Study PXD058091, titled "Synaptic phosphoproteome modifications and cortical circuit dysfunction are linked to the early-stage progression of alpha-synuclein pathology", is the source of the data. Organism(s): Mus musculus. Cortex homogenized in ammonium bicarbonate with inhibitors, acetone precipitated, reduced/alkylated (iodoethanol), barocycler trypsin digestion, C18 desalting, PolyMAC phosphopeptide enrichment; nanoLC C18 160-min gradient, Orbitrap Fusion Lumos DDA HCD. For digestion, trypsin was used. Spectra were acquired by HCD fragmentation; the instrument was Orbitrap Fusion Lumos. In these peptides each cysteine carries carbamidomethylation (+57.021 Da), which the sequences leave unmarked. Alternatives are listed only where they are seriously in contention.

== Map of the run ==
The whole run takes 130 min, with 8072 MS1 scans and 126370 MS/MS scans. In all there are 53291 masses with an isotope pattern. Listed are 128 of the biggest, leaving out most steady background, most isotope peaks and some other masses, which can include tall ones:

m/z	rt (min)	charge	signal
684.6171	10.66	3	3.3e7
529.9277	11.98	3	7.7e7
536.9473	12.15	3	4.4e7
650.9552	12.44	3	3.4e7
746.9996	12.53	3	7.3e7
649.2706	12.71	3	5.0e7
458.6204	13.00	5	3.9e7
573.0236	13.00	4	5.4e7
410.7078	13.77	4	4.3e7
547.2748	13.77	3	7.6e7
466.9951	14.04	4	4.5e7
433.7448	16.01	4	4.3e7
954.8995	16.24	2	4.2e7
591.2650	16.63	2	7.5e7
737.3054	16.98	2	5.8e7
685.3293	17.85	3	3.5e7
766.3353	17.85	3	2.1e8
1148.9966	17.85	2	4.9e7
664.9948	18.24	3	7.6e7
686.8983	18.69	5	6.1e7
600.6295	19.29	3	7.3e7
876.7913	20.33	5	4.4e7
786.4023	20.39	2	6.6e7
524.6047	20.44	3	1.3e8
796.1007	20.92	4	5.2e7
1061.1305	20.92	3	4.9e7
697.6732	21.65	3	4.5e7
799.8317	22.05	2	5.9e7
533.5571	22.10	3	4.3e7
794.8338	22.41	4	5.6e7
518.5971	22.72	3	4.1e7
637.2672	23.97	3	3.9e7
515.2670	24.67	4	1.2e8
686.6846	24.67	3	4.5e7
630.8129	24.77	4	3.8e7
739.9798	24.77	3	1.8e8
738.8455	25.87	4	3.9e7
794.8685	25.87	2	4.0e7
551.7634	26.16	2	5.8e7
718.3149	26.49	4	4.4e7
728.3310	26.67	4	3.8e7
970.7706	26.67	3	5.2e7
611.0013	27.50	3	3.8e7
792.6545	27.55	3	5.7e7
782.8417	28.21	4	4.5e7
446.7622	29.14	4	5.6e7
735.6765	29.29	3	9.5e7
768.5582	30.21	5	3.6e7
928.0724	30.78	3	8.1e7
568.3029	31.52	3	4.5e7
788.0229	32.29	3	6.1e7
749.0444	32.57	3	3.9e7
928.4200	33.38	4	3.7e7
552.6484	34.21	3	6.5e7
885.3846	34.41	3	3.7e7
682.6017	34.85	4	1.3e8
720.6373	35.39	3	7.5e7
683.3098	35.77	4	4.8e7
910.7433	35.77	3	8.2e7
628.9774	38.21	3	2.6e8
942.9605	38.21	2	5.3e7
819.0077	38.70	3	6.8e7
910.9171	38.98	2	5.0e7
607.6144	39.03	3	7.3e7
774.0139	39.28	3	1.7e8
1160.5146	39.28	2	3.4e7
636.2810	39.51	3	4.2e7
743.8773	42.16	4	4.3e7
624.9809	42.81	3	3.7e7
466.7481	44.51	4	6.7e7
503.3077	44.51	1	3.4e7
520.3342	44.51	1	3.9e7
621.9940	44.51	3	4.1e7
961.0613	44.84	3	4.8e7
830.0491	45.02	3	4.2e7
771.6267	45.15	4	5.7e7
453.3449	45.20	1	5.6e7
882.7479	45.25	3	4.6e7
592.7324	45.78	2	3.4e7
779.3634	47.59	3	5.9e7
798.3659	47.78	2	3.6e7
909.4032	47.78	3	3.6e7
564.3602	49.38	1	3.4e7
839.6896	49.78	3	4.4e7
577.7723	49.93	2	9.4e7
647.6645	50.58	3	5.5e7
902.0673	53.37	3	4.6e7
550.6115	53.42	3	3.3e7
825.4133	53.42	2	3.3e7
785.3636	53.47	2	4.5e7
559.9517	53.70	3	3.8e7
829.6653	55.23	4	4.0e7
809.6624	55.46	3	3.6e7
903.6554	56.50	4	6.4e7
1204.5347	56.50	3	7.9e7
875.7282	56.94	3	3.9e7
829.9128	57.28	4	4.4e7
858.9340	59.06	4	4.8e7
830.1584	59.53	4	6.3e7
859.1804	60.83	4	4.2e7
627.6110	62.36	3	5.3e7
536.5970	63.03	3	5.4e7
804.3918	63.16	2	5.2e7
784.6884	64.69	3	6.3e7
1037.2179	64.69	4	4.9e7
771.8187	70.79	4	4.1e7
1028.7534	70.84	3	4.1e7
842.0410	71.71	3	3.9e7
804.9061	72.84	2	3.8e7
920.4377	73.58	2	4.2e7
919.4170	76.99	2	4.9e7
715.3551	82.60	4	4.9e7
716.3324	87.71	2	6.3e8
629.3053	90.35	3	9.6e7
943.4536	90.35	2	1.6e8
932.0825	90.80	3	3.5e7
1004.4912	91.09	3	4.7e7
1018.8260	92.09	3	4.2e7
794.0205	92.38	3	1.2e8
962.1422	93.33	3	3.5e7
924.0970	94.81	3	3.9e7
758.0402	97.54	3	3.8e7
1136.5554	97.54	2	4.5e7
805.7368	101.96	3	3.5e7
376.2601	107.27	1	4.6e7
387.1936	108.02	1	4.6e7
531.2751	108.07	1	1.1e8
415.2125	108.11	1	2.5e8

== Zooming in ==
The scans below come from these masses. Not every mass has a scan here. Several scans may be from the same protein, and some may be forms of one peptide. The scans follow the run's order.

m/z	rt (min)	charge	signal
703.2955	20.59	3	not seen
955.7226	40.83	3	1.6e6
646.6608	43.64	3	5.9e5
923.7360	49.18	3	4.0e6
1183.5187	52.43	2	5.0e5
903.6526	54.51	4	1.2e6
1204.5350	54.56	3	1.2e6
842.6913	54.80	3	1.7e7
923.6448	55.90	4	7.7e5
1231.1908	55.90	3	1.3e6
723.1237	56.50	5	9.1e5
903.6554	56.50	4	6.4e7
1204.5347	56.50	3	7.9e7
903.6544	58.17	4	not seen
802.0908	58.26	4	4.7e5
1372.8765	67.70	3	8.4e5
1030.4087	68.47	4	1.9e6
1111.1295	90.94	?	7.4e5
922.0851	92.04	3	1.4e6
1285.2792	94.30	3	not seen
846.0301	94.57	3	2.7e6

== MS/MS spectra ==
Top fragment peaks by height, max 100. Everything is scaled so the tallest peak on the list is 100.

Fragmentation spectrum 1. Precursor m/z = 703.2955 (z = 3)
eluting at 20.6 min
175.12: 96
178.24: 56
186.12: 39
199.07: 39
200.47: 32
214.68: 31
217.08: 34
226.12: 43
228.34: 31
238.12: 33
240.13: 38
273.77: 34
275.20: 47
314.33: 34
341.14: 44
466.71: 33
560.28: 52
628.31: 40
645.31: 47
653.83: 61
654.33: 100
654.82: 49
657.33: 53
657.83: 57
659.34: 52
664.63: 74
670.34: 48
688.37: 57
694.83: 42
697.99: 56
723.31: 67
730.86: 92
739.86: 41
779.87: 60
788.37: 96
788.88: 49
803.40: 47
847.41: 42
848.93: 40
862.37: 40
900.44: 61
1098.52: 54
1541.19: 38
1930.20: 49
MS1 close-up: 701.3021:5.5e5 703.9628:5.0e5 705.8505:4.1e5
Best hit: ESSMDFSKES(+79.97)PDKQQER (confidence 95%)
Source protein: Unconventional myosin-IXa (Myo9a, Q8C170)
Ions assigned: 175.12 y1 | 199.07 b2-H2O | 217.08 b2 | 560.28 y4 | 657.33 y11-H3PO4^2+ | 657.83 y11-H3PO4^2+ isotope | 688.37 y5 | 730.86 y12-H3PO4^2+ | 788.37 y13-H3PO4^2+ | 803.40 y6 | 900.44 y7 | 1098.52 y9-H3PO4

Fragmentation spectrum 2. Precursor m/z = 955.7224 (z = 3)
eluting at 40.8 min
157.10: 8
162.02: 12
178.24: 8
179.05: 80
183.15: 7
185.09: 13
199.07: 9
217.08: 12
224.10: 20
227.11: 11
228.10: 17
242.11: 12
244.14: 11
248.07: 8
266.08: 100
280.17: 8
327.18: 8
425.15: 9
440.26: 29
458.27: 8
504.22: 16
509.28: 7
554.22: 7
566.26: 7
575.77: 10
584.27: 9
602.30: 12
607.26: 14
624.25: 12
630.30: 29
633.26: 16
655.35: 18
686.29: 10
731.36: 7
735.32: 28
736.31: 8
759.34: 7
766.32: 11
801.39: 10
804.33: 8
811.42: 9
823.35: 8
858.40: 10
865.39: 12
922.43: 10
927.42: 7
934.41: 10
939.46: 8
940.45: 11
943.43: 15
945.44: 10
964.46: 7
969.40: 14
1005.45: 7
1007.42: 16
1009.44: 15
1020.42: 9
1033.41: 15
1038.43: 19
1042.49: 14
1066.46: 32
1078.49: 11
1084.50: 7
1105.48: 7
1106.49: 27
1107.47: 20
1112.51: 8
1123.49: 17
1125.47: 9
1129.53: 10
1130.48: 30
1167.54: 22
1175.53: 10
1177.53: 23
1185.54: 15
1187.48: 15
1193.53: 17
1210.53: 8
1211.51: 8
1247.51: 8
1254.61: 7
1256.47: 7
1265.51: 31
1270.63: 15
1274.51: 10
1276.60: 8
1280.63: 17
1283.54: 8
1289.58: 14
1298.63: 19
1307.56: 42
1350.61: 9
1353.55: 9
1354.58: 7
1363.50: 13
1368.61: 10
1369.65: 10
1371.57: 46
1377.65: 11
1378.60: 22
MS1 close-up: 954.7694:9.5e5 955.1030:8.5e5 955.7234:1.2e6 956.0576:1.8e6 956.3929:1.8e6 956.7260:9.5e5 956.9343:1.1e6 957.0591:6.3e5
Best hit: SRT(+79.97)LS(+79.97)QSSESGTLPSGPPGHTM(+15.99)EVSC (confidence 30%); or SRT(+79.97)LSQS(+79.97)SESGTLPSGPPGHTM(+15.99)EVSC (confidence 20%); or S(+79.97)RTLS(+79.97)QSSESGTLPSGPPGHTM(+15.99)EVSC (confidence 15%); or SRT(+79.97)LSQSS(+79.97)ESGTLPSGPPGHTM(+15.99)EVSC (confidence 10%)
Source protein: Protein NDRG2 (Ndrg2, Q9QYG0), if the peptide is right
Ions assigned (top candidate): 179.05 y1 | 224.10 internal-PSG-H2O | 227.11 b2-NH3 | 242.11 internal-PSG | 244.14 b2 | 248.07 y2-H2O | 266.08 y2 | 327.18 b3-H3PO4 | 425.15 b3 | 440.26 b4-H3PO4 | 607.26 b5-H3PO4 | 686.29 y13^2+ | 735.32 b6-H3PO4 | 865.39 y17^2+ | 1033.41 y9 | 1038.43 b9-H3PO4 | 1066.46 y10-CH4SO | 1123.49 y11-CH4SO | 1125.47 b10-H3PO4 | 1130.48 y10 | 1187.48 y11 | 1274.51 y12 | 1283.54 b12-H3PO4 | 1307.56 y13-CH4SO | 1353.55 y13-H2O | 1363.50 b12-H2O | 1371.57 y13

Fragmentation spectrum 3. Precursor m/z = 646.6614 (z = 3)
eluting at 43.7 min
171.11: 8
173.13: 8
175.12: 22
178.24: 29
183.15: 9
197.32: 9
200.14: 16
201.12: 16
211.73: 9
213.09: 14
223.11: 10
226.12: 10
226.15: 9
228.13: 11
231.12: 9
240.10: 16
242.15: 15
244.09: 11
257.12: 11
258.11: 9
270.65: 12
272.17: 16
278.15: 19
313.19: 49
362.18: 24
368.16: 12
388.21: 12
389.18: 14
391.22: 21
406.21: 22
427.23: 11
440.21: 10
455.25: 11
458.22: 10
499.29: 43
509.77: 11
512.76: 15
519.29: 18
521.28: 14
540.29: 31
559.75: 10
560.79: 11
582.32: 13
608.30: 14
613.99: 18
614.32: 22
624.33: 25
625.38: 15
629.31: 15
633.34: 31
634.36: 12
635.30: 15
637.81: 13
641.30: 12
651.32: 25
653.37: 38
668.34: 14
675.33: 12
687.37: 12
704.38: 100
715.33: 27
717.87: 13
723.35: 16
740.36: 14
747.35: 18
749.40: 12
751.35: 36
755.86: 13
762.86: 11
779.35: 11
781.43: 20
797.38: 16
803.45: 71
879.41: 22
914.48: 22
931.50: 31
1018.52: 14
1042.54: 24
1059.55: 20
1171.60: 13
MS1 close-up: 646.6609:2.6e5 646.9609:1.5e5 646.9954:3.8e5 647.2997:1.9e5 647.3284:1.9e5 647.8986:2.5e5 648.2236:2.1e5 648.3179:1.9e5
Best hit: RKDS(+79.97)AIQQQVANLQMK (confidence 99%)
Source protein: Cytoplasmic dynein 1 heavy chain 1 (Dync1h1, Q9JHU4)
Ions assigned: 171.11 internal-VA | 200.14 internal-QV-CO | 228.13 internal-QV | 242.15 internal-IQ | 257.12 internal-QQ | 270.65 b5-H3PO4^2+ | 278.15 y2 | 389.18 y3-NH3 | 391.22 b7-H3PO4^2+ | 406.21 y3 | 427.23 internal-QQVA | 440.21 b7^2+ | 455.25 b8-H3PO4^2+ | 519.29 y4 | 540.29 b5-H3PO4 | 559.75 b9-NH3^2+ | 633.34 y5 | 653.37 b6-H3PO4 | 704.38 y6 | 723.35 a6 | 751.35 b6 | 781.43 b7-H3PO4 | 803.45 y7 | 879.41 b7 | 914.48 y8-NH3 | 931.50 y8 | 1042.54 y9-NH3 | 1059.55 y9

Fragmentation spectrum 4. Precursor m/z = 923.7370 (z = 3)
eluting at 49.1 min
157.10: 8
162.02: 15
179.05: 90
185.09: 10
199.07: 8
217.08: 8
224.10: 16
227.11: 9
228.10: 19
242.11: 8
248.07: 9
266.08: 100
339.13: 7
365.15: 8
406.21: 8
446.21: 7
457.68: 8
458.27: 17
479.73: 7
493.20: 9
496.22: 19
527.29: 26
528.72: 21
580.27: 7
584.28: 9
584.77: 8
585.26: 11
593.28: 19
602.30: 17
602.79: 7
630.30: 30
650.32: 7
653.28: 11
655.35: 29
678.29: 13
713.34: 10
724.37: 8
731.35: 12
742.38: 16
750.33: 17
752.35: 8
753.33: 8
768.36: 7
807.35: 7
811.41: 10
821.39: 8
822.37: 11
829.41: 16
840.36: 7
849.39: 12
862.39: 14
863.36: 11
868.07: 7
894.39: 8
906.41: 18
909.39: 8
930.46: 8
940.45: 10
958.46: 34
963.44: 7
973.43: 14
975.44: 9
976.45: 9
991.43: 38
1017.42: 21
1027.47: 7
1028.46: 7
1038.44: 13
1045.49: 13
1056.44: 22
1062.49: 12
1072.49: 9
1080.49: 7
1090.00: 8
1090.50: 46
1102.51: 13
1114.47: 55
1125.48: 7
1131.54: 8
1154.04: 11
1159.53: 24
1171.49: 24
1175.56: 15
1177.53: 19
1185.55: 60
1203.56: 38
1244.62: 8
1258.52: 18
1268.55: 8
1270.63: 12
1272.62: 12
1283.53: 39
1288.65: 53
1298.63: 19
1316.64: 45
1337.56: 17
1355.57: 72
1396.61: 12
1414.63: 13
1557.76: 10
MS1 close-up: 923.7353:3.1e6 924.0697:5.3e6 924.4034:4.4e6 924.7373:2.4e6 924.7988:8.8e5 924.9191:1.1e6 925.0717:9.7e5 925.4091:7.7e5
Best hit: SRTLS(+79.97)QSSESGTLPSGPPGHTMEVSC (confidence 95%)
Source protein: Protein NDRG2 (Ndrg2, Q9QYG0)
Ions assigned: 157.10 internal-PS-CO | 179.05 y1 | 185.09 internal-PS | 199.07 internal-SE-H2O | 217.08 internal-SE | 224.10 internal-PSG-H2O | 227.11 b2-NH3 | 242.11 internal-PSG | 248.07 y2-H2O | 266.08 y2 | 365.15 y3 | 458.27 b4 | 479.73 b9-H3PO4^2+ | 527.29 b5-H3PO4 | 528.72 b9^2+ | 653.28 internal-PGHTME | 655.35 b6-H3PO4 | 678.29 y13^2+ | 742.38 b7-H3PO4 | 753.33 b6 | 829.41 b8-H3PO4 | 840.36 b7 | 909.39 b8-H2O | 958.46 b9-H3PO4 | 1017.42 y9 | 1038.44 b9-H2O | 1045.49 b10-H3PO4 | 1056.44 b9 | 1102.51 b11-H3PO4 | 1114.47 y10 | 1125.48 b10-H2O | 1154.04 b23-H3PO4^2+ | 1171.49 y11 | 1203.56 b12-H3PO4 | 1258.52 y12 | 1283.53 b12-H2O | 1316.64 b13-H3PO4 | 1337.56 y13-H2O | 1355.57 y13 | 1396.61 b13-H2O | 1414.63 b13 | 1557.76 b16-H3PO4

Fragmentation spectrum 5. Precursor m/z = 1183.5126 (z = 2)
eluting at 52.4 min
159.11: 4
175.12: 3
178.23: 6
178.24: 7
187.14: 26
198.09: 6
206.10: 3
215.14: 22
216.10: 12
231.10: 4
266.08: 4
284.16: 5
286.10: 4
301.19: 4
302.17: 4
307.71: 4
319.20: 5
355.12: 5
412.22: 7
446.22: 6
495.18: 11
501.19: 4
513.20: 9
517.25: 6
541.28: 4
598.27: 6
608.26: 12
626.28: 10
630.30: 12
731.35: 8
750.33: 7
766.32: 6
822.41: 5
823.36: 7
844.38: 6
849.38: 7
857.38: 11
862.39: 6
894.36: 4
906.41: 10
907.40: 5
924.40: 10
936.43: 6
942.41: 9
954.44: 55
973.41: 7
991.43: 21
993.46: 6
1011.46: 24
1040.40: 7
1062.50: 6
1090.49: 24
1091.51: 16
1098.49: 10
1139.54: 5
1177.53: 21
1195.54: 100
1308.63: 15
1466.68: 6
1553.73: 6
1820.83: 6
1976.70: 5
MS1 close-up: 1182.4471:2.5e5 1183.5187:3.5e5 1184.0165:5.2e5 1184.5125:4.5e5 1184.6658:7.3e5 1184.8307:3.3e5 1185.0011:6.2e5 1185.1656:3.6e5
Best hit: TLSQSS(+79.97)ESGTLPSGPPGHTMEVS (confidence 65%); or TLSQS(+79.97)SESGTLPSGPPGHTMEVS (confidence 20%); or TLS(+79.97)QSSESGTLPSGPPGHTMEVS (confidence 10%); or TLSQSSES(+79.97)GTLPSGPPGHTMEVS (confidence 5%)
Source protein: Protein NDRG2 (Ndrg2, Q9QYG0)
Ions assigned (top candidate): 187.14 a2 | 198.09 internal-SQ-H2O | 215.14 b2 | 216.10 internal-SQ | 284.16 b3-H2O | 302.17 b3 | 412.22 b4-H2O | 598.27 y12^2+ | 857.38 y8 | 936.43 y9-H2O | 942.41 b19-H2O^2+ | 954.44 y9 | 1011.46 y10 | 1040.40 b10-H2O | 1098.49 y11 | 1177.53 y12-H2O | 1195.54 y12 | 1308.63 y13 | 1553.73 y16

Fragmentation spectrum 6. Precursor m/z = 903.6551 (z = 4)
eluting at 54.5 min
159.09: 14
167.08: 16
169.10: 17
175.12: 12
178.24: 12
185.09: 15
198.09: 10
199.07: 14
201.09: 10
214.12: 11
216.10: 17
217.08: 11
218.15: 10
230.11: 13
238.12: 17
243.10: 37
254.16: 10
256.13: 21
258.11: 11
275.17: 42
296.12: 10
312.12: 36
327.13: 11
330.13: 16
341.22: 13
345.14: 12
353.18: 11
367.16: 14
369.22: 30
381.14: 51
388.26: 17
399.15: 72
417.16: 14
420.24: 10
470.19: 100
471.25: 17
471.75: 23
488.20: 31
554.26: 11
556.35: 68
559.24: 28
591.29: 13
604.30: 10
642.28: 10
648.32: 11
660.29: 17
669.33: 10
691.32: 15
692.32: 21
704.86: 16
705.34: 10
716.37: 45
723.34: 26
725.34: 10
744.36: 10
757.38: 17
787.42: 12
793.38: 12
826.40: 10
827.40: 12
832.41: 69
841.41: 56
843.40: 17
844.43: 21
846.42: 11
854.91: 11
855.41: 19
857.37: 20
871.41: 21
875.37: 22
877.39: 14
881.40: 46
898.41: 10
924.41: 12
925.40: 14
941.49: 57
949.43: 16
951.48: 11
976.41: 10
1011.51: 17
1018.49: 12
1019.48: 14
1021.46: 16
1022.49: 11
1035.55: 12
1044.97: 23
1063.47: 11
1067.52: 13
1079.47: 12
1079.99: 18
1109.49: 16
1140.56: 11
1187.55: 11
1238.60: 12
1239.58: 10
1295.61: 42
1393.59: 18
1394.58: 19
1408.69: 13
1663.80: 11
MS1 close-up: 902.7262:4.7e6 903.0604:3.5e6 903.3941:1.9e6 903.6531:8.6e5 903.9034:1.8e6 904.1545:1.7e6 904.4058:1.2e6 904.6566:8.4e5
Best hit: (+42.01)-AESSAATQSPSVSSSSSGAEPSALGGGGGS(+79.97)PGACPALGAK (confidence 99%)
Source protein: Reticulon-3 (Rtn3, Q9ES97)
Ions assigned: 167.08 internal-SP-H2O | 169.10 internal-PA | 185.09 internal-SP | 198.09 internal-QS-H2O | 199.07 internal-ES-H2O | 201.09 internal-AE | 216.10 internal-QS | 217.08 internal-ES | 218.15 y2 | 230.11 internal-TQ | 238.12 internal-PSA-H2O | 243.10 b2 | 256.13 internal-PSA | 258.11 internal-GAE | 275.17 y3 | 312.12 b3-H2O | 330.13 b3 | 345.14 internal-SGAE | 388.26 y4 | 399.15 b4-H2O | 417.16 b4 | 470.19 b5-H2O | 471.25 y10^2+ | 488.20 b5 | 556.35 y6 | 559.24 b6 | 591.29 y14-H3PO4^2+ | 642.28 b7-H2O | 648.32 y16-H3PO4^2+ | 660.29 b7 | 704.86 y17-H3PO4^2+ | 716.37 y7 | 787.42 y8 | 827.40 y9-NH3 | 832.41 y20-H3PO4^2+ | 844.43 y9 | 857.37 b9-H2O | 875.37 b9 | 881.40 y20^2+ | 941.49 y10 | 1044.97 y24-NH3^2+ | 1067.52 y12-H3PO4 | 1238.60 y15-H3PO4 | 1295.61 y16-H3PO4 | 1393.59 y16 | 1408.69 y17-H3PO4 | 1663.80 y20-H3PO4

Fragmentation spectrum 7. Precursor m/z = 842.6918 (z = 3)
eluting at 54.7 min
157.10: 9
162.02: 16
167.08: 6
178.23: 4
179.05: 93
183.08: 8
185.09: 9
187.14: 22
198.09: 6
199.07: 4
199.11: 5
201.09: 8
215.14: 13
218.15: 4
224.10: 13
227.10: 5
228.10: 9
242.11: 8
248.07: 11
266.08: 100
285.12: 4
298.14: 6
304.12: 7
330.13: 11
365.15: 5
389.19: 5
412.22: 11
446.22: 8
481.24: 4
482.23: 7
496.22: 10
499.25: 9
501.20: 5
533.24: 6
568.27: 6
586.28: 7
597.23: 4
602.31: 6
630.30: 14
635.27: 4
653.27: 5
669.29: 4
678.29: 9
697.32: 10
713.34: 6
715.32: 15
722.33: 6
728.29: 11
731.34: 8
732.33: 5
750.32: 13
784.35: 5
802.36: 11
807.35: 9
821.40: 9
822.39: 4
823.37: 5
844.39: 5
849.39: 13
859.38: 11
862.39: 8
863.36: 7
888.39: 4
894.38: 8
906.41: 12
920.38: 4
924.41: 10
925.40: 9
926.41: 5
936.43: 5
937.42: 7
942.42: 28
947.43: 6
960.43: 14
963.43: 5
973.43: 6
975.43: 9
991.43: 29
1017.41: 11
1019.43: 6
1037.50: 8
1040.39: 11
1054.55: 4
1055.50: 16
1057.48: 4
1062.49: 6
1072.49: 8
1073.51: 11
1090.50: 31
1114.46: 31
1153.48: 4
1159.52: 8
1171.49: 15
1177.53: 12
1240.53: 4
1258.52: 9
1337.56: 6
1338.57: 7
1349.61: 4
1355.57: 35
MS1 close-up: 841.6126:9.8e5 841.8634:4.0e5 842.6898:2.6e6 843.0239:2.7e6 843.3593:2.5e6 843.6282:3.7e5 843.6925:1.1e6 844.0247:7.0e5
Compared with scan 4, the neutral mass is about 243.14 Da lighter. Shared peaks include scan 4's y1, y2, y3, y9, y10, y12 and y13^2+. Shifted by that mass: that scan's b4 to 215.14 (b2 here), b7 to 597.23 (b5 here), b13 to 1171.49 (b11 here).
Best hit: TLS(+79.97)QSSESGTLPSGPPGHTMEVSC (confidence 65%); or TLSQS(+79.97)SESGTLPSGPPGHTMEVSC (confidence 25%)
Source protein: Protein NDRG2 (Ndrg2, Q9QYG0)
Ions assigned (top candidate): 157.10 internal-PS-CO | 167.08 internal-PS-H2O | 179.05 y1 | 185.09 internal-PS | 187.14 a2 | 215.14 b2 | 224.10 internal-PSG-H2O | 242.11 internal-PSG | 248.07 y2-H2O | 266.08 y2 | 365.15 y3 | 389.19 internal-PPGH | 412.22 b4-H3PO4 | 499.25 b5-H3PO4 | 586.28 b6-H3PO4 | 597.23 b5 | 653.27 internal-PGHTME | 669.29 y13-H2O^2+ | 678.29 y13^2+ | 715.32 b7-H3PO4 | 802.36 b8-H3PO4 | 859.38 b9-H3PO4 | 942.42 b19-H2O^2+ | 960.43 b10-H3PO4 | 1017.41 y9 | 1040.39 b10-H2O | 1073.51 b11-H3PO4 | 1114.46 y10 | 1153.48 b11-H2O | 1171.49 b11 | 1258.52 y12 | 1337.56 b13-H2O | 1338.57 b13-NH3 | 1355.57 b13

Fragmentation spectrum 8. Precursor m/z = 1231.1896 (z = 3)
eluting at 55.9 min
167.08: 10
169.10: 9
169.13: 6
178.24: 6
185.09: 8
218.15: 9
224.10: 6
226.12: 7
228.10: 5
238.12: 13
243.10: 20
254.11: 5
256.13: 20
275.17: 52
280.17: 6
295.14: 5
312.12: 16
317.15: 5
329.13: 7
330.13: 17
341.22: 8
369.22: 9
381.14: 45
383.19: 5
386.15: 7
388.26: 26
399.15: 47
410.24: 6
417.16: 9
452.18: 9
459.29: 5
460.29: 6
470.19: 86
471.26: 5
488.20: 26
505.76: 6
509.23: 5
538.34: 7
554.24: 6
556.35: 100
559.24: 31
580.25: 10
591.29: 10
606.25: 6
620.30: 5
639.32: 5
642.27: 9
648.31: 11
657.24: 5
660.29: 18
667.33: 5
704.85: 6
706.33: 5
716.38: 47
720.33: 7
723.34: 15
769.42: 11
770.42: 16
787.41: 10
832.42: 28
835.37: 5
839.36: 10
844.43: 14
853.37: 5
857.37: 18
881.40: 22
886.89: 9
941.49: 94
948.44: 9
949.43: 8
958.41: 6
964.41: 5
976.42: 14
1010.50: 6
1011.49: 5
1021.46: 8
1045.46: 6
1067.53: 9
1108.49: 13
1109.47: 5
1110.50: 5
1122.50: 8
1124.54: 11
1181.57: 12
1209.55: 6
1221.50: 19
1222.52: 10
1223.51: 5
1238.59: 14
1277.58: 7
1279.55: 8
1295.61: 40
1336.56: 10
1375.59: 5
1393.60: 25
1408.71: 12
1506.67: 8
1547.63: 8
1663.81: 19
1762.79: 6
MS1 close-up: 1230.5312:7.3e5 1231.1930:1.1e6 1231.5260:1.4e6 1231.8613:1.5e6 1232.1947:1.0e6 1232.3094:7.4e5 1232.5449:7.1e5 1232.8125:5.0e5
Against scan 6, this peptide measures about 79.96 Da heavier. The peaks in common include scan 6's y4, y6, y7, y8, y9, y10, y16 and y20^2+.
Best hit: (+42.01)-AESSAATQS(+79.97)PSVSSSSSGAEPSALGGGGGS(+79.97)PGACPALGAK (confidence 85%)
Source protein: Reticulon-3 (Rtn3, Q9ES97)
Ions assigned: 167.08 internal-PS-H2O | 169.10 internal-PA | 185.09 internal-PS | 218.15 y2 | 226.12 internal-PGA | 238.12 internal-PSA-H2O | 243.10 b2 | 256.13 internal-PSA | 275.17 y3 | 312.12 b3-H2O | 317.15 internal-SSAA | 329.13 internal-ACP | 330.13 b3 | 369.22 internal-PSAL | 386.15 internal-PGAC | 388.26 y4 | 399.15 b4-H2O | 410.24 internal-PALGA | 417.16 b4 | 459.29 y5 | 470.19 b5-H2O | 488.20 b5 | 505.76 y11-H3PO4^2+ | 556.35 y6 | 559.24 b6 | 591.29 y14-H3PO4^2+ | 642.27 b7-H2O | 648.31 y16-H3PO4^2+ | 660.29 b7 | 704.85 y17-H3PO4^2+ | 716.38 y7 | 787.41 y8 | 832.42 y20-H3PO4^2+ | 844.43 y9 | 857.37 b9-H3PO4 | 881.40 y20^2+ | 941.49 y10 | 1010.50 y11-H3PO4 | 1067.53 y12-H3PO4 | 1108.49 y11 | 1124.54 y13-H3PO4 | 1181.57 y14-H3PO4 | 1222.52 y13 | 1238.59 y15-H3PO4 | 1279.55 y14 | 1295.61 y16-H3PO4 | 1336.56 y15 | 1375.59 y16-H2O | 1393.60 y16 | 1408.71 y17-H3PO4 | 1506.67 y17 | 1663.81 y20-H3PO4

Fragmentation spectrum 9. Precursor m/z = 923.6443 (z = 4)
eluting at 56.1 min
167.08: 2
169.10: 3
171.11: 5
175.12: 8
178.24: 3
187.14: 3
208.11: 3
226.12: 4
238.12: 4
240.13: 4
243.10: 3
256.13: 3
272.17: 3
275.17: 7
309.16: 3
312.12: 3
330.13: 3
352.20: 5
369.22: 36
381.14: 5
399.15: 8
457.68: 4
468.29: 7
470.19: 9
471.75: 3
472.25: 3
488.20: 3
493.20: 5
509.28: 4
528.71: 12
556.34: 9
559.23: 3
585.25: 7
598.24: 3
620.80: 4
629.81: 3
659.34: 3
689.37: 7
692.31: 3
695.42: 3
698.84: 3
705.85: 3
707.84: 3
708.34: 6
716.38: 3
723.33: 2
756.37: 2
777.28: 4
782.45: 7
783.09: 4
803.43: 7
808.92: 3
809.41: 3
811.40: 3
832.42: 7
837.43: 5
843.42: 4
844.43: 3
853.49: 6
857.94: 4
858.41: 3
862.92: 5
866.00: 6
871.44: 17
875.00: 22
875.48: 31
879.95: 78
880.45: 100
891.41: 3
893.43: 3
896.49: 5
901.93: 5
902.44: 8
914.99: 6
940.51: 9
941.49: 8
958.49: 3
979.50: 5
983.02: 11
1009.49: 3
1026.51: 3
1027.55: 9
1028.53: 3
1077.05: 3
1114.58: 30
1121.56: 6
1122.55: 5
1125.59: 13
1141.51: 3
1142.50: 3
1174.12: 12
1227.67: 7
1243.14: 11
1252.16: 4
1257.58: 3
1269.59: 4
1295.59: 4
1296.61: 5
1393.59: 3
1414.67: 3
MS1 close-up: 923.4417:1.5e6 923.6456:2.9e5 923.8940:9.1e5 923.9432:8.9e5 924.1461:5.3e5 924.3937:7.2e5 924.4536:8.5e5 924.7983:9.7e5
The same neutral mass as scan 8, in a different charge state and at about the same time. Recurring here: that scan's b5, b6, y3, y6, y7, y9, y10 and y16.
Best hit: (+42.01)-AESSAATQS(+79.97)PSVSSSSSGAEPSALGGGGGS(+79.97)PGACPALGAK (confidence 50%); or (+42.01)-AESSAAT(+79.97)QSPSVSSSSSGAEPSALGGGGGS(+79.97)PGACPALGAK (confidence 5%)
Source protein: Reticulon-3 (Rtn3, Q9ES97), if the peptide is right
Ions assigned (top candidate): 243.10 b2 | 275.17 y3 | 312.12 b3-H2O | 330.13 b3 | 399.15 b4-H2O | 470.19 b5-H2O | 488.20 b5 | 556.34 y6 | 559.23 b6 | 716.38 y7 | 832.42 y20-H3PO4^2+ | 844.43 y9 | 941.49 y10 | 1393.59 y16

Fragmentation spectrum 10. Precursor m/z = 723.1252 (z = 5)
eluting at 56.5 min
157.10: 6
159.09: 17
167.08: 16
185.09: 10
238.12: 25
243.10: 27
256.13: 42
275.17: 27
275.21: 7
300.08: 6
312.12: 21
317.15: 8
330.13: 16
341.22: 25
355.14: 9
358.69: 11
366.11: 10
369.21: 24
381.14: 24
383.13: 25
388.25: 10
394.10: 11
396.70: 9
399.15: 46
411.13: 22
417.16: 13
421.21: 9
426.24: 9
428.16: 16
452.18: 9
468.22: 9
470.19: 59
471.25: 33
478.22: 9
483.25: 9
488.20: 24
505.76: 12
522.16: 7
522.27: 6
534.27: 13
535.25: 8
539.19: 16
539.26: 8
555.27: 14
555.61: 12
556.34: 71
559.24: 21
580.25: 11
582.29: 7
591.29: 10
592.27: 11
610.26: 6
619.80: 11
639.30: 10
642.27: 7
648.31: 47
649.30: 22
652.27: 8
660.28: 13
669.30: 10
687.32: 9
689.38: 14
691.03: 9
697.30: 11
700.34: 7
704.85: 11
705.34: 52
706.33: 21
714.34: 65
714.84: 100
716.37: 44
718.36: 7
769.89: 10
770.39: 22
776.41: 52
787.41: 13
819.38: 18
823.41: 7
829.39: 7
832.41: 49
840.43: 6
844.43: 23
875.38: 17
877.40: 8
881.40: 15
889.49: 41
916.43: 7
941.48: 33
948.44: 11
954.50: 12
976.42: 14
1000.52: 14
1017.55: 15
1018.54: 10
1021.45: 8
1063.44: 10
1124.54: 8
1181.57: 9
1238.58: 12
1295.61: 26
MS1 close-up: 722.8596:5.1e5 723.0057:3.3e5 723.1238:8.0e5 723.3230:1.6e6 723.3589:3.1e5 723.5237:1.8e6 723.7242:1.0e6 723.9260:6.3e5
The same neutral mass as scan 6, in a different charge state, but 2 min later. Shared peaks include that scan's y4, y6, y7, y8, y9, y10, y10^2+ and y20^2+.
Best hit: (+42.01)-AESSAATQSPSVSSSSSGAEPSALGGGGGS(+79.97)PGACPALGAK (confidence 99%)
Source protein: Reticulon-3 (Rtn3, Q9ES97)
Ions assigned: 157.10 internal-SP-CO | 167.08 internal-SP-H2O | 185.09 internal-SP | 238.12 internal-PSA-H2O | 243.10 b2 | 256.13 internal-PSA | 275.17 y3 | 312.12 b3-H2O | 317.15 internal-TQS | 330.13 b3 | 358.69 y7^2+ | 369.21 internal-PSAL | 388.25 y4 | 399.15 b4-H2O | 417.16 b4 | 426.24 internal-PSALG | 470.19 b5-H2O | 471.25 y10^2+ | 488.20 b5 | 505.76 y11-H3PO4^2+ | 534.27 y12-H3PO4^2+ | 556.34 y6 | 559.24 b6 | 591.29 y14-H3PO4^2+ | 619.80 y15-H3PO4^2+ | 642.27 b7-H2O | 648.31 y16-H3PO4^2+ | 660.28 b7 | 697.30 y16^2+ | 704.85 y17-H3PO4^2+ | 716.37 y7 | 770.39 y8-NH3 | 787.41 y8 | 832.41 y20-H3PO4^2+ | 844.43 y9 | 875.38 b9 | 881.40 y20^2+ | 941.48 y10 | 1181.57 y14-H3PO4 | 1238.58 y15-H3PO4 | 1295.61 y16-H3PO4

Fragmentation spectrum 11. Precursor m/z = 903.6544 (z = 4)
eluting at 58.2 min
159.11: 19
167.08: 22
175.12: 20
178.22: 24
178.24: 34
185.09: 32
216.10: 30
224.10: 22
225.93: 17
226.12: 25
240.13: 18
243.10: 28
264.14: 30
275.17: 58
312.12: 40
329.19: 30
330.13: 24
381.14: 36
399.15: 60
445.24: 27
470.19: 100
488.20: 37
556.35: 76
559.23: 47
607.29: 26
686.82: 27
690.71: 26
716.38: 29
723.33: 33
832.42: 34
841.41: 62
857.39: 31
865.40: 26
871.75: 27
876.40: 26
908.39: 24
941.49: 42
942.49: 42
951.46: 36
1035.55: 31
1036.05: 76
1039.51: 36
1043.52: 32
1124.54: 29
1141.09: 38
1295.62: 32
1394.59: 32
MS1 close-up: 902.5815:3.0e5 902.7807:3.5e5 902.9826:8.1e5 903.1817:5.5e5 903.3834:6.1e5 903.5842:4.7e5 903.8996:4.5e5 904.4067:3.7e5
Best hit: (+42.01)-AESSAATQS(+79.97)PSVSSSSSGAEPSALGGGGGSPGACPALGAK (confidence 35%); or (+42.01)-AESSAATQSPSVSSSSSGAEPSALGGGGGS(+79.97)PGACPALGAK (confidence 15%)
Source protein: Reticulon-3 (Rtn3, Q9ES97), if the peptide is right
Ions assigned (top candidate): 167.08 internal-PS-H2O | 185.09 internal-PS | 216.10 internal-SGA | 226.12 internal-PGA | 243.10 b2 | 275.17 y3 | 312.12 b3-H2O | 330.13 b3 | 399.15 b4-H2O | 470.19 b5-H2O | 488.20 b5 | 556.35 y6 | 559.23 b6 | 716.38 y7 | 832.42 y20-H2O^2+ | 941.49 y10 | 942.49 y10 isotope | 1295.62 y16-H2O

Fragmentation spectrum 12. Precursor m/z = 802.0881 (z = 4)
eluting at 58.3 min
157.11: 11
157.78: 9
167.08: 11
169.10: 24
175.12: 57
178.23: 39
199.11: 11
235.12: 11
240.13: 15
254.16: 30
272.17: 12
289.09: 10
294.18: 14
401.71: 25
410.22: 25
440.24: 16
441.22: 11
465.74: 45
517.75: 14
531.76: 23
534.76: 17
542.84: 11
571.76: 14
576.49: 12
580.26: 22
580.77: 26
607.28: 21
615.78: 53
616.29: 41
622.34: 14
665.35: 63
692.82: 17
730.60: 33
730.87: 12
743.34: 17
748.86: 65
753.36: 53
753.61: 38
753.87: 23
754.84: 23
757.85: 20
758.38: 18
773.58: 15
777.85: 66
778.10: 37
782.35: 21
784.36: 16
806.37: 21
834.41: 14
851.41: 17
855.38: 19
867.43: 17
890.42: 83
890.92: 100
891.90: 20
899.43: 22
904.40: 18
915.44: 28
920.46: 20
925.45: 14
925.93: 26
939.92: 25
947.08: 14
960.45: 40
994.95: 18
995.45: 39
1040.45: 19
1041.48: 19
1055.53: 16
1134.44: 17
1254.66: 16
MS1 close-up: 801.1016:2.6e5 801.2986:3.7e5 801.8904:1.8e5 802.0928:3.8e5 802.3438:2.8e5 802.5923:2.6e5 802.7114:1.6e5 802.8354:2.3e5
Best hit: RPWPQHQCS(+79.97)APADLGYEGRVDS(+79.97)FTDR (confidence 70%); or RPWPQHQCS(+79.97)APADLGYEGRVDSFT(+79.97)DR (confidence 15%)
Source protein: Protein phosphatase 1E (Ppm1e, Q80TL0)
Ions assigned (top candidate): 157.11 y1-H2O | 175.12 y1 | 240.13 internal-APA | 254.16 b2 | 401.71 b6^2+ | 440.24 b3 | 465.74 b7^2+ | 580.26 b9-H3PO4^2+ | 580.77 b9-H3PO4^2+ isotope | 607.28 y5-H3PO4 | 615.78 b10-H3PO4^2+ | 665.35 b5 | 748.86 y13-H3PO4^2+ | 806.37 y14-H3PO4^2+ | 890.42 y16-H3PO4^2+ | 890.92 y16-H3PO4^2+ isotope | 925.93 y17-H3PO4^2+

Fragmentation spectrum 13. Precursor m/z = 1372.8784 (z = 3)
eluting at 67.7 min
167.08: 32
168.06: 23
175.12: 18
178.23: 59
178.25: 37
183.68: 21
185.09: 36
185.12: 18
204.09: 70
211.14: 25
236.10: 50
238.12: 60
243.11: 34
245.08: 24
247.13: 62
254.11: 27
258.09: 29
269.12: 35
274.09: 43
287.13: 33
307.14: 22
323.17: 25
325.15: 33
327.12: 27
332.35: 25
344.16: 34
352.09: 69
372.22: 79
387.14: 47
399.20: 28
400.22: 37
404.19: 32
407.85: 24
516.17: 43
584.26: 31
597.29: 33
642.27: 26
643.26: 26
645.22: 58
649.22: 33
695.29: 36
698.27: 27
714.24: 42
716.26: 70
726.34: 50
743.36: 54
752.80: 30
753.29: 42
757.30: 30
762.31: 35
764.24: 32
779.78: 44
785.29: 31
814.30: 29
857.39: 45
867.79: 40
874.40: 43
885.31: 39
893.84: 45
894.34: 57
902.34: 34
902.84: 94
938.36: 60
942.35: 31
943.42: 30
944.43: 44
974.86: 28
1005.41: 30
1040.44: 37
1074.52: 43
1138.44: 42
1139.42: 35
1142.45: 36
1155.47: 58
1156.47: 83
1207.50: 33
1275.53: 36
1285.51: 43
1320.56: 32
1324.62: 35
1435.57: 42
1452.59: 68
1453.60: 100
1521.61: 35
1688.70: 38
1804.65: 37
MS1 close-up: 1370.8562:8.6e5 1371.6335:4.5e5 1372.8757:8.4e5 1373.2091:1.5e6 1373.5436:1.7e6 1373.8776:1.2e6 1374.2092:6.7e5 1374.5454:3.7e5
Best hit: AASGITNQMSIDELS(+79.97)PCEEEAPSS(+79.97)PAEDEHNQNGNLD (confidence 85%)
Source protein: Dual specificity calcium/calmodulin-dependent 3',5'-cyclic nucleotide phosphodiesterase 1B (Pde1b, Q01065)
Ions assigned: 247.13 y2 | 269.12 b4-H2O | 287.13 b4 | 344.16 internal-TNQ | 352.09 internal-PSS(+79.97) | 372.22 a5 | 400.22 b5 | 516.17 internal-PCEE | 597.29 b7-H2O | 643.26 y6-NH3 | 645.22 internal-PCEEE | 649.22 internal-PSS(+79.97)PAE | 726.34 b8-NH3 | 743.36 b8 | 757.30 y7-NH3 | 857.39 b9-NH3 | 874.40 b9 | 893.84 y16-NH3^2+ | 894.34 y16-NH3^2+ isotope | 902.34 y16^2+ | 943.42 b10-H2O | 1040.44 y9 | 1074.52 b11 | 1138.44 y10-NH3 | 1155.47 y10 | 1156.47 y10 isotope | 1435.57 y13-NH3 | 1452.59 y13 | 1453.60 y13 isotope | 1521.61 y14-H3PO4

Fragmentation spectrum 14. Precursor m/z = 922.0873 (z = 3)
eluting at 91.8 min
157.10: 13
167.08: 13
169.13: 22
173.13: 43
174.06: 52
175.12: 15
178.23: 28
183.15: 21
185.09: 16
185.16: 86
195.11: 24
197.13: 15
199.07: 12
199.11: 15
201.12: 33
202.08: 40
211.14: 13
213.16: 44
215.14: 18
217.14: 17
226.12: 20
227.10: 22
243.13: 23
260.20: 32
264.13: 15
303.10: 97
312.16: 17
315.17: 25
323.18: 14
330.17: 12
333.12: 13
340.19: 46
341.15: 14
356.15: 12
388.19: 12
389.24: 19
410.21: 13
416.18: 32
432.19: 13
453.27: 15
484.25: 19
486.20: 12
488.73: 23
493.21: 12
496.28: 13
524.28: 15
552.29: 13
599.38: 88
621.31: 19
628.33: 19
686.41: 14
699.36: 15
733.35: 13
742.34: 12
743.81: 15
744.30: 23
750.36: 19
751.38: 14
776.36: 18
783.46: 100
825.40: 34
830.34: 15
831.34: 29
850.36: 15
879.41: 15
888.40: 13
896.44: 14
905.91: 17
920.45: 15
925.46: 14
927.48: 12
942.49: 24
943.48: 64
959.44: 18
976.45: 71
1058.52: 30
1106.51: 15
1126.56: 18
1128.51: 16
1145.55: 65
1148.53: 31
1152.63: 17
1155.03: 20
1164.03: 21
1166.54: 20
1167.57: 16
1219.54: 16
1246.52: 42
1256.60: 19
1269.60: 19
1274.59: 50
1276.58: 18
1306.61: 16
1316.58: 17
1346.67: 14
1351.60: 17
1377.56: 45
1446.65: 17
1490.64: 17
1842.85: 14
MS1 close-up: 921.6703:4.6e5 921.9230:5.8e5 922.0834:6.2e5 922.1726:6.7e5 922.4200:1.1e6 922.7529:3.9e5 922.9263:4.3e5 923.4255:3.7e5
Best hit: (+42.01)-MELSPRS(+79.97)PPEMLESDCPSPLELK (confidence 65%); or (+42.01)-MELS(+79.97)PRSPPEMLESDCPSPLELK (confidence 35%)
Source protein: Dual specificity calcium/calmodulin-dependent 3',5'-cyclic nucleotide phosphodiesterase 1B (Pde1b, Q01065)
Ions assigned (top candidate): 174.06 b1 | 260.20 y2 | 303.10 b2 | 312.16 internal-ELS-H2O | 330.17 internal-ELS | 340.19 internal-PLE | 388.19 a3 | 389.24 y3 | 416.18 b3 | 453.27 internal-PLEL | 599.38 y5 | 686.41 y6 | 744.30 internal-PRS(+79.97)PPE | 783.46 y7 | 943.48 y8 | 1058.52 y9 | 1145.55 y10 | 1246.52 b10 | 1274.59 y11 | 1377.56 b11 | 1490.64 b12

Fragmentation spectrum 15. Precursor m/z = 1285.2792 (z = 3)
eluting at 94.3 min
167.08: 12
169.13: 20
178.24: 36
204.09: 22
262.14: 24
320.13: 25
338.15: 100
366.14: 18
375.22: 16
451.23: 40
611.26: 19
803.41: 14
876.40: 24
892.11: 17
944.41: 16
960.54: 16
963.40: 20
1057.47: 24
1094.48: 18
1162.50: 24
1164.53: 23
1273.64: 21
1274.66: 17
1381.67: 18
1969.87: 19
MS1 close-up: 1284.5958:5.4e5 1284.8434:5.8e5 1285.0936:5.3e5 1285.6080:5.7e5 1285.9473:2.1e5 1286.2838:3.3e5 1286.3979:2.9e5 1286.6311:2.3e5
Best hit: AEHICTYSLSPSELPVASVEKDSPES(+79.97)PFEVIIDK (confidence 30%); or AEHICTYSLSPSELPVASVEKDS(+79.97)PESPFEVIIDK (confidence 15%)
Source protein: Reticulon-3 (Rtn3, Q9ES97), if the peptide is right
Ions assigned (top candidate): 262.14 y2 | 320.13 b3-H2O | 338.15 b3 | 375.22 y3 | 451.23 b4 | 611.26 b5 | 960.54 y8 | 1057.47 b9-H2O | 1381.67 y25-NH3^2+

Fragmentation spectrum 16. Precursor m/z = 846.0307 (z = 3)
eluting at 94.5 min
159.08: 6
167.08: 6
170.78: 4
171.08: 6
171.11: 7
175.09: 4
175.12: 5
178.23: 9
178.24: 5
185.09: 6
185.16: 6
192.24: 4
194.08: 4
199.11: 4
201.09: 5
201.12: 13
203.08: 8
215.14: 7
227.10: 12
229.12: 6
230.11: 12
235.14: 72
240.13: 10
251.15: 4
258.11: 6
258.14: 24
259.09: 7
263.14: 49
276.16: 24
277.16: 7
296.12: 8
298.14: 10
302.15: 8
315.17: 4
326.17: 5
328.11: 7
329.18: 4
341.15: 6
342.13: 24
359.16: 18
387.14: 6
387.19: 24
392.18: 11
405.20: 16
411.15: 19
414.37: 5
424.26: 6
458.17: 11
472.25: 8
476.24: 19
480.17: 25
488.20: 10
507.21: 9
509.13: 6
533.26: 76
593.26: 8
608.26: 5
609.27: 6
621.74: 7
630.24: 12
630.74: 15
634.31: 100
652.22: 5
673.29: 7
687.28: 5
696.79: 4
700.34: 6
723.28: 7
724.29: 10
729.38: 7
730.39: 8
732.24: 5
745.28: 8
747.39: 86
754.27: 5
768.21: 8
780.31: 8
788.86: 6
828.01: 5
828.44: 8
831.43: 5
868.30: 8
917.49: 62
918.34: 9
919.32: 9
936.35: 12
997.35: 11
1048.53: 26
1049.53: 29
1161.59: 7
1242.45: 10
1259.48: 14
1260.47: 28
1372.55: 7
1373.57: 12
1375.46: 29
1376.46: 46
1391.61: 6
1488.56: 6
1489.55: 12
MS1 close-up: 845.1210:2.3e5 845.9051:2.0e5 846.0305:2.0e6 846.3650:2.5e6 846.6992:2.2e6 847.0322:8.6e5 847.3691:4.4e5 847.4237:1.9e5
Best hit: YVEDTDGSS(+79.97)PEDLMAVLTGAEEK (confidence 75%); or YVEDTDGS(+79.97)SPEDLMAVLTGAEEK (confidence 25%)
Source protein: Reticulon-3 (Rtn3, Q9ES97)
Ions assigned (top candidate): 159.08 internal-TG | 171.11 internal-AV | 175.09 internal-MA-CO | 199.11 internal-PE-CO | 201.09 internal-AE | 201.12 internal-VE-CO | 203.08 internal-MA | 215.14 internal-LT | 227.10 internal-PE | 229.12 internal-VE | 230.11 internal-TGA | 235.14 a2 | 258.14 y2-H2O | 259.09 internal-EE | 263.14 b2 | 276.16 y2 | 302.15 internal-MAV | 342.13 internal-PED | 359.16 internal-TGAE | 387.19 y3-H2O | 392.18 b3 | 405.20 y3 | 476.24 y4 | 507.21 b4 | 509.13 internal-S(+79.97)PED | 533.26 y5 | 608.26 b5 | 634.31 y6 | 723.28 b6 | 729.38 y7-H2O | 747.39 y7 | 780.31 b7 | 828.44 y8-H2O | 917.49 y9 | 936.35 b9-H3PO4 | 1048.53 y10 | 1049.53 y10 isotope | 1375.46 b12 | 1376.46 b12 isotope

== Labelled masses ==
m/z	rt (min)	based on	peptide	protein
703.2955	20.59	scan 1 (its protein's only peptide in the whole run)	ESSMDFSKES(+79.97)PDKQQER	Myo9a (rests on one peptide)
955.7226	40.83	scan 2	SRT(+79.97)LS(+79.97)QSSESGTLPSGPPGHTM(+15.99)EVSC (only a guess)	Ndrg2, if the peptide is right
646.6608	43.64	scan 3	RKDS(+79.97)AIQQQVANLQMK	Dync1h1
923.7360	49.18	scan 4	SRTLS(+79.97)QSSESGTLPSGPPGHTMEVSC	Ndrg2
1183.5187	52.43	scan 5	TLSQSS(+79.97)ESGTLPSGPPGHTMEVS (site uncertain)	Ndrg2
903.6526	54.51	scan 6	(+42.01)-AESSAATQSPSVSSSSSGAEPSALGGGGGS(+79.97)PGACPALGAK	Rtn3
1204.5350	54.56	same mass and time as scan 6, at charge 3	(+42.01)-AESSAATQSPSVSSSSSGAEPSALGGGGGS(+79.97)PGACPALGAK	Rtn3
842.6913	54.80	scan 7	TLS(+79.97)QSSESGTLPSGPPGHTMEVSC (site uncertain)	Ndrg2
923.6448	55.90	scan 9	(+42.01)-AESSAATQS(+79.97)PSVSSSSSGAEPSALGGGGGS(+79.97)PGACPALGAK (uncertain)	Rtn3, if the peptide is right
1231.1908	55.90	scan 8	(+42.01)-AESSAATQS(+79.97)PSVSSSSSGAEPSALGGGGGS(+79.97)PGACPALGAK	Rtn3
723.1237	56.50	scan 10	(+42.01)-AESSAATQSPSVSSSSSGAEPSALGGGGGS(+79.97)PGACPALGAK	Rtn3
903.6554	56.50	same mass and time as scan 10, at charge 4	(+42.01)-AESSAATQSPSVSSSSSGAEPSALGGGGGS(+79.97)PGACPALGAK	Rtn3
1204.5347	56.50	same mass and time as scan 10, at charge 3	(+42.01)-AESSAATQSPSVSSSSSGAEPSALGGGGGS(+79.97)PGACPALGAK	Rtn3
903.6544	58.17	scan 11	(+42.01)-AESSAATQS(+79.97)PSVSSSSSGAEPSALGGGGGSPGACPALGAK (only a guess)	Rtn3, if the peptide is right
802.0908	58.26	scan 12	RPWPQHQCS(+79.97)APADLGYEGRVDS(+79.97)FTDR (site uncertain)	Ppm1e
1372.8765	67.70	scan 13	AASGITNQMSIDELS(+79.97)PCEEEAPSS(+79.97)PAEDEHNQNGNLD	Pde1b
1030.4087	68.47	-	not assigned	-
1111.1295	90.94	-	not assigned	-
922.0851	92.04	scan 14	(+42.01)-MELSPRS(+79.97)PPEMLESDCPSPLELK (site uncertain)	Pde1b
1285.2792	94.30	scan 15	AEHICTYSLSPSELPVASVEKDSPES(+79.97)PFEVIIDK (only a guess)	Rtn3, if the peptide is right
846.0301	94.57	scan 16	YVEDTDGSS(+79.97)PEDLMAVLTGAEEK (site uncertain)	Rtn3

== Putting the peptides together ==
- Scans 4, 5 and 7: 3 peptides of Protein NDRG2 (Ndrg2, Q9QYG0). These scans cover residues 346-371 of its 371 residues. Scan 2 may belong here too.
- Scans 6, 8, 10 and 16: 2 peptides of Reticulon-3 (Rtn3, Q9ES97). These scans cover residues 2-41 and 589-611 of its 964 residues. Scans 9, 11 and 15 may belong here too.
- Scans 13 and 14: 2 peptides of Dual specificity calcium/calmodulin-dependent 3',5'-cyclic nucleotide phosphodiesterase 1B (Pde1b, Q01065). These scans cover residues 1-23 and 499-535 of its 535 residues.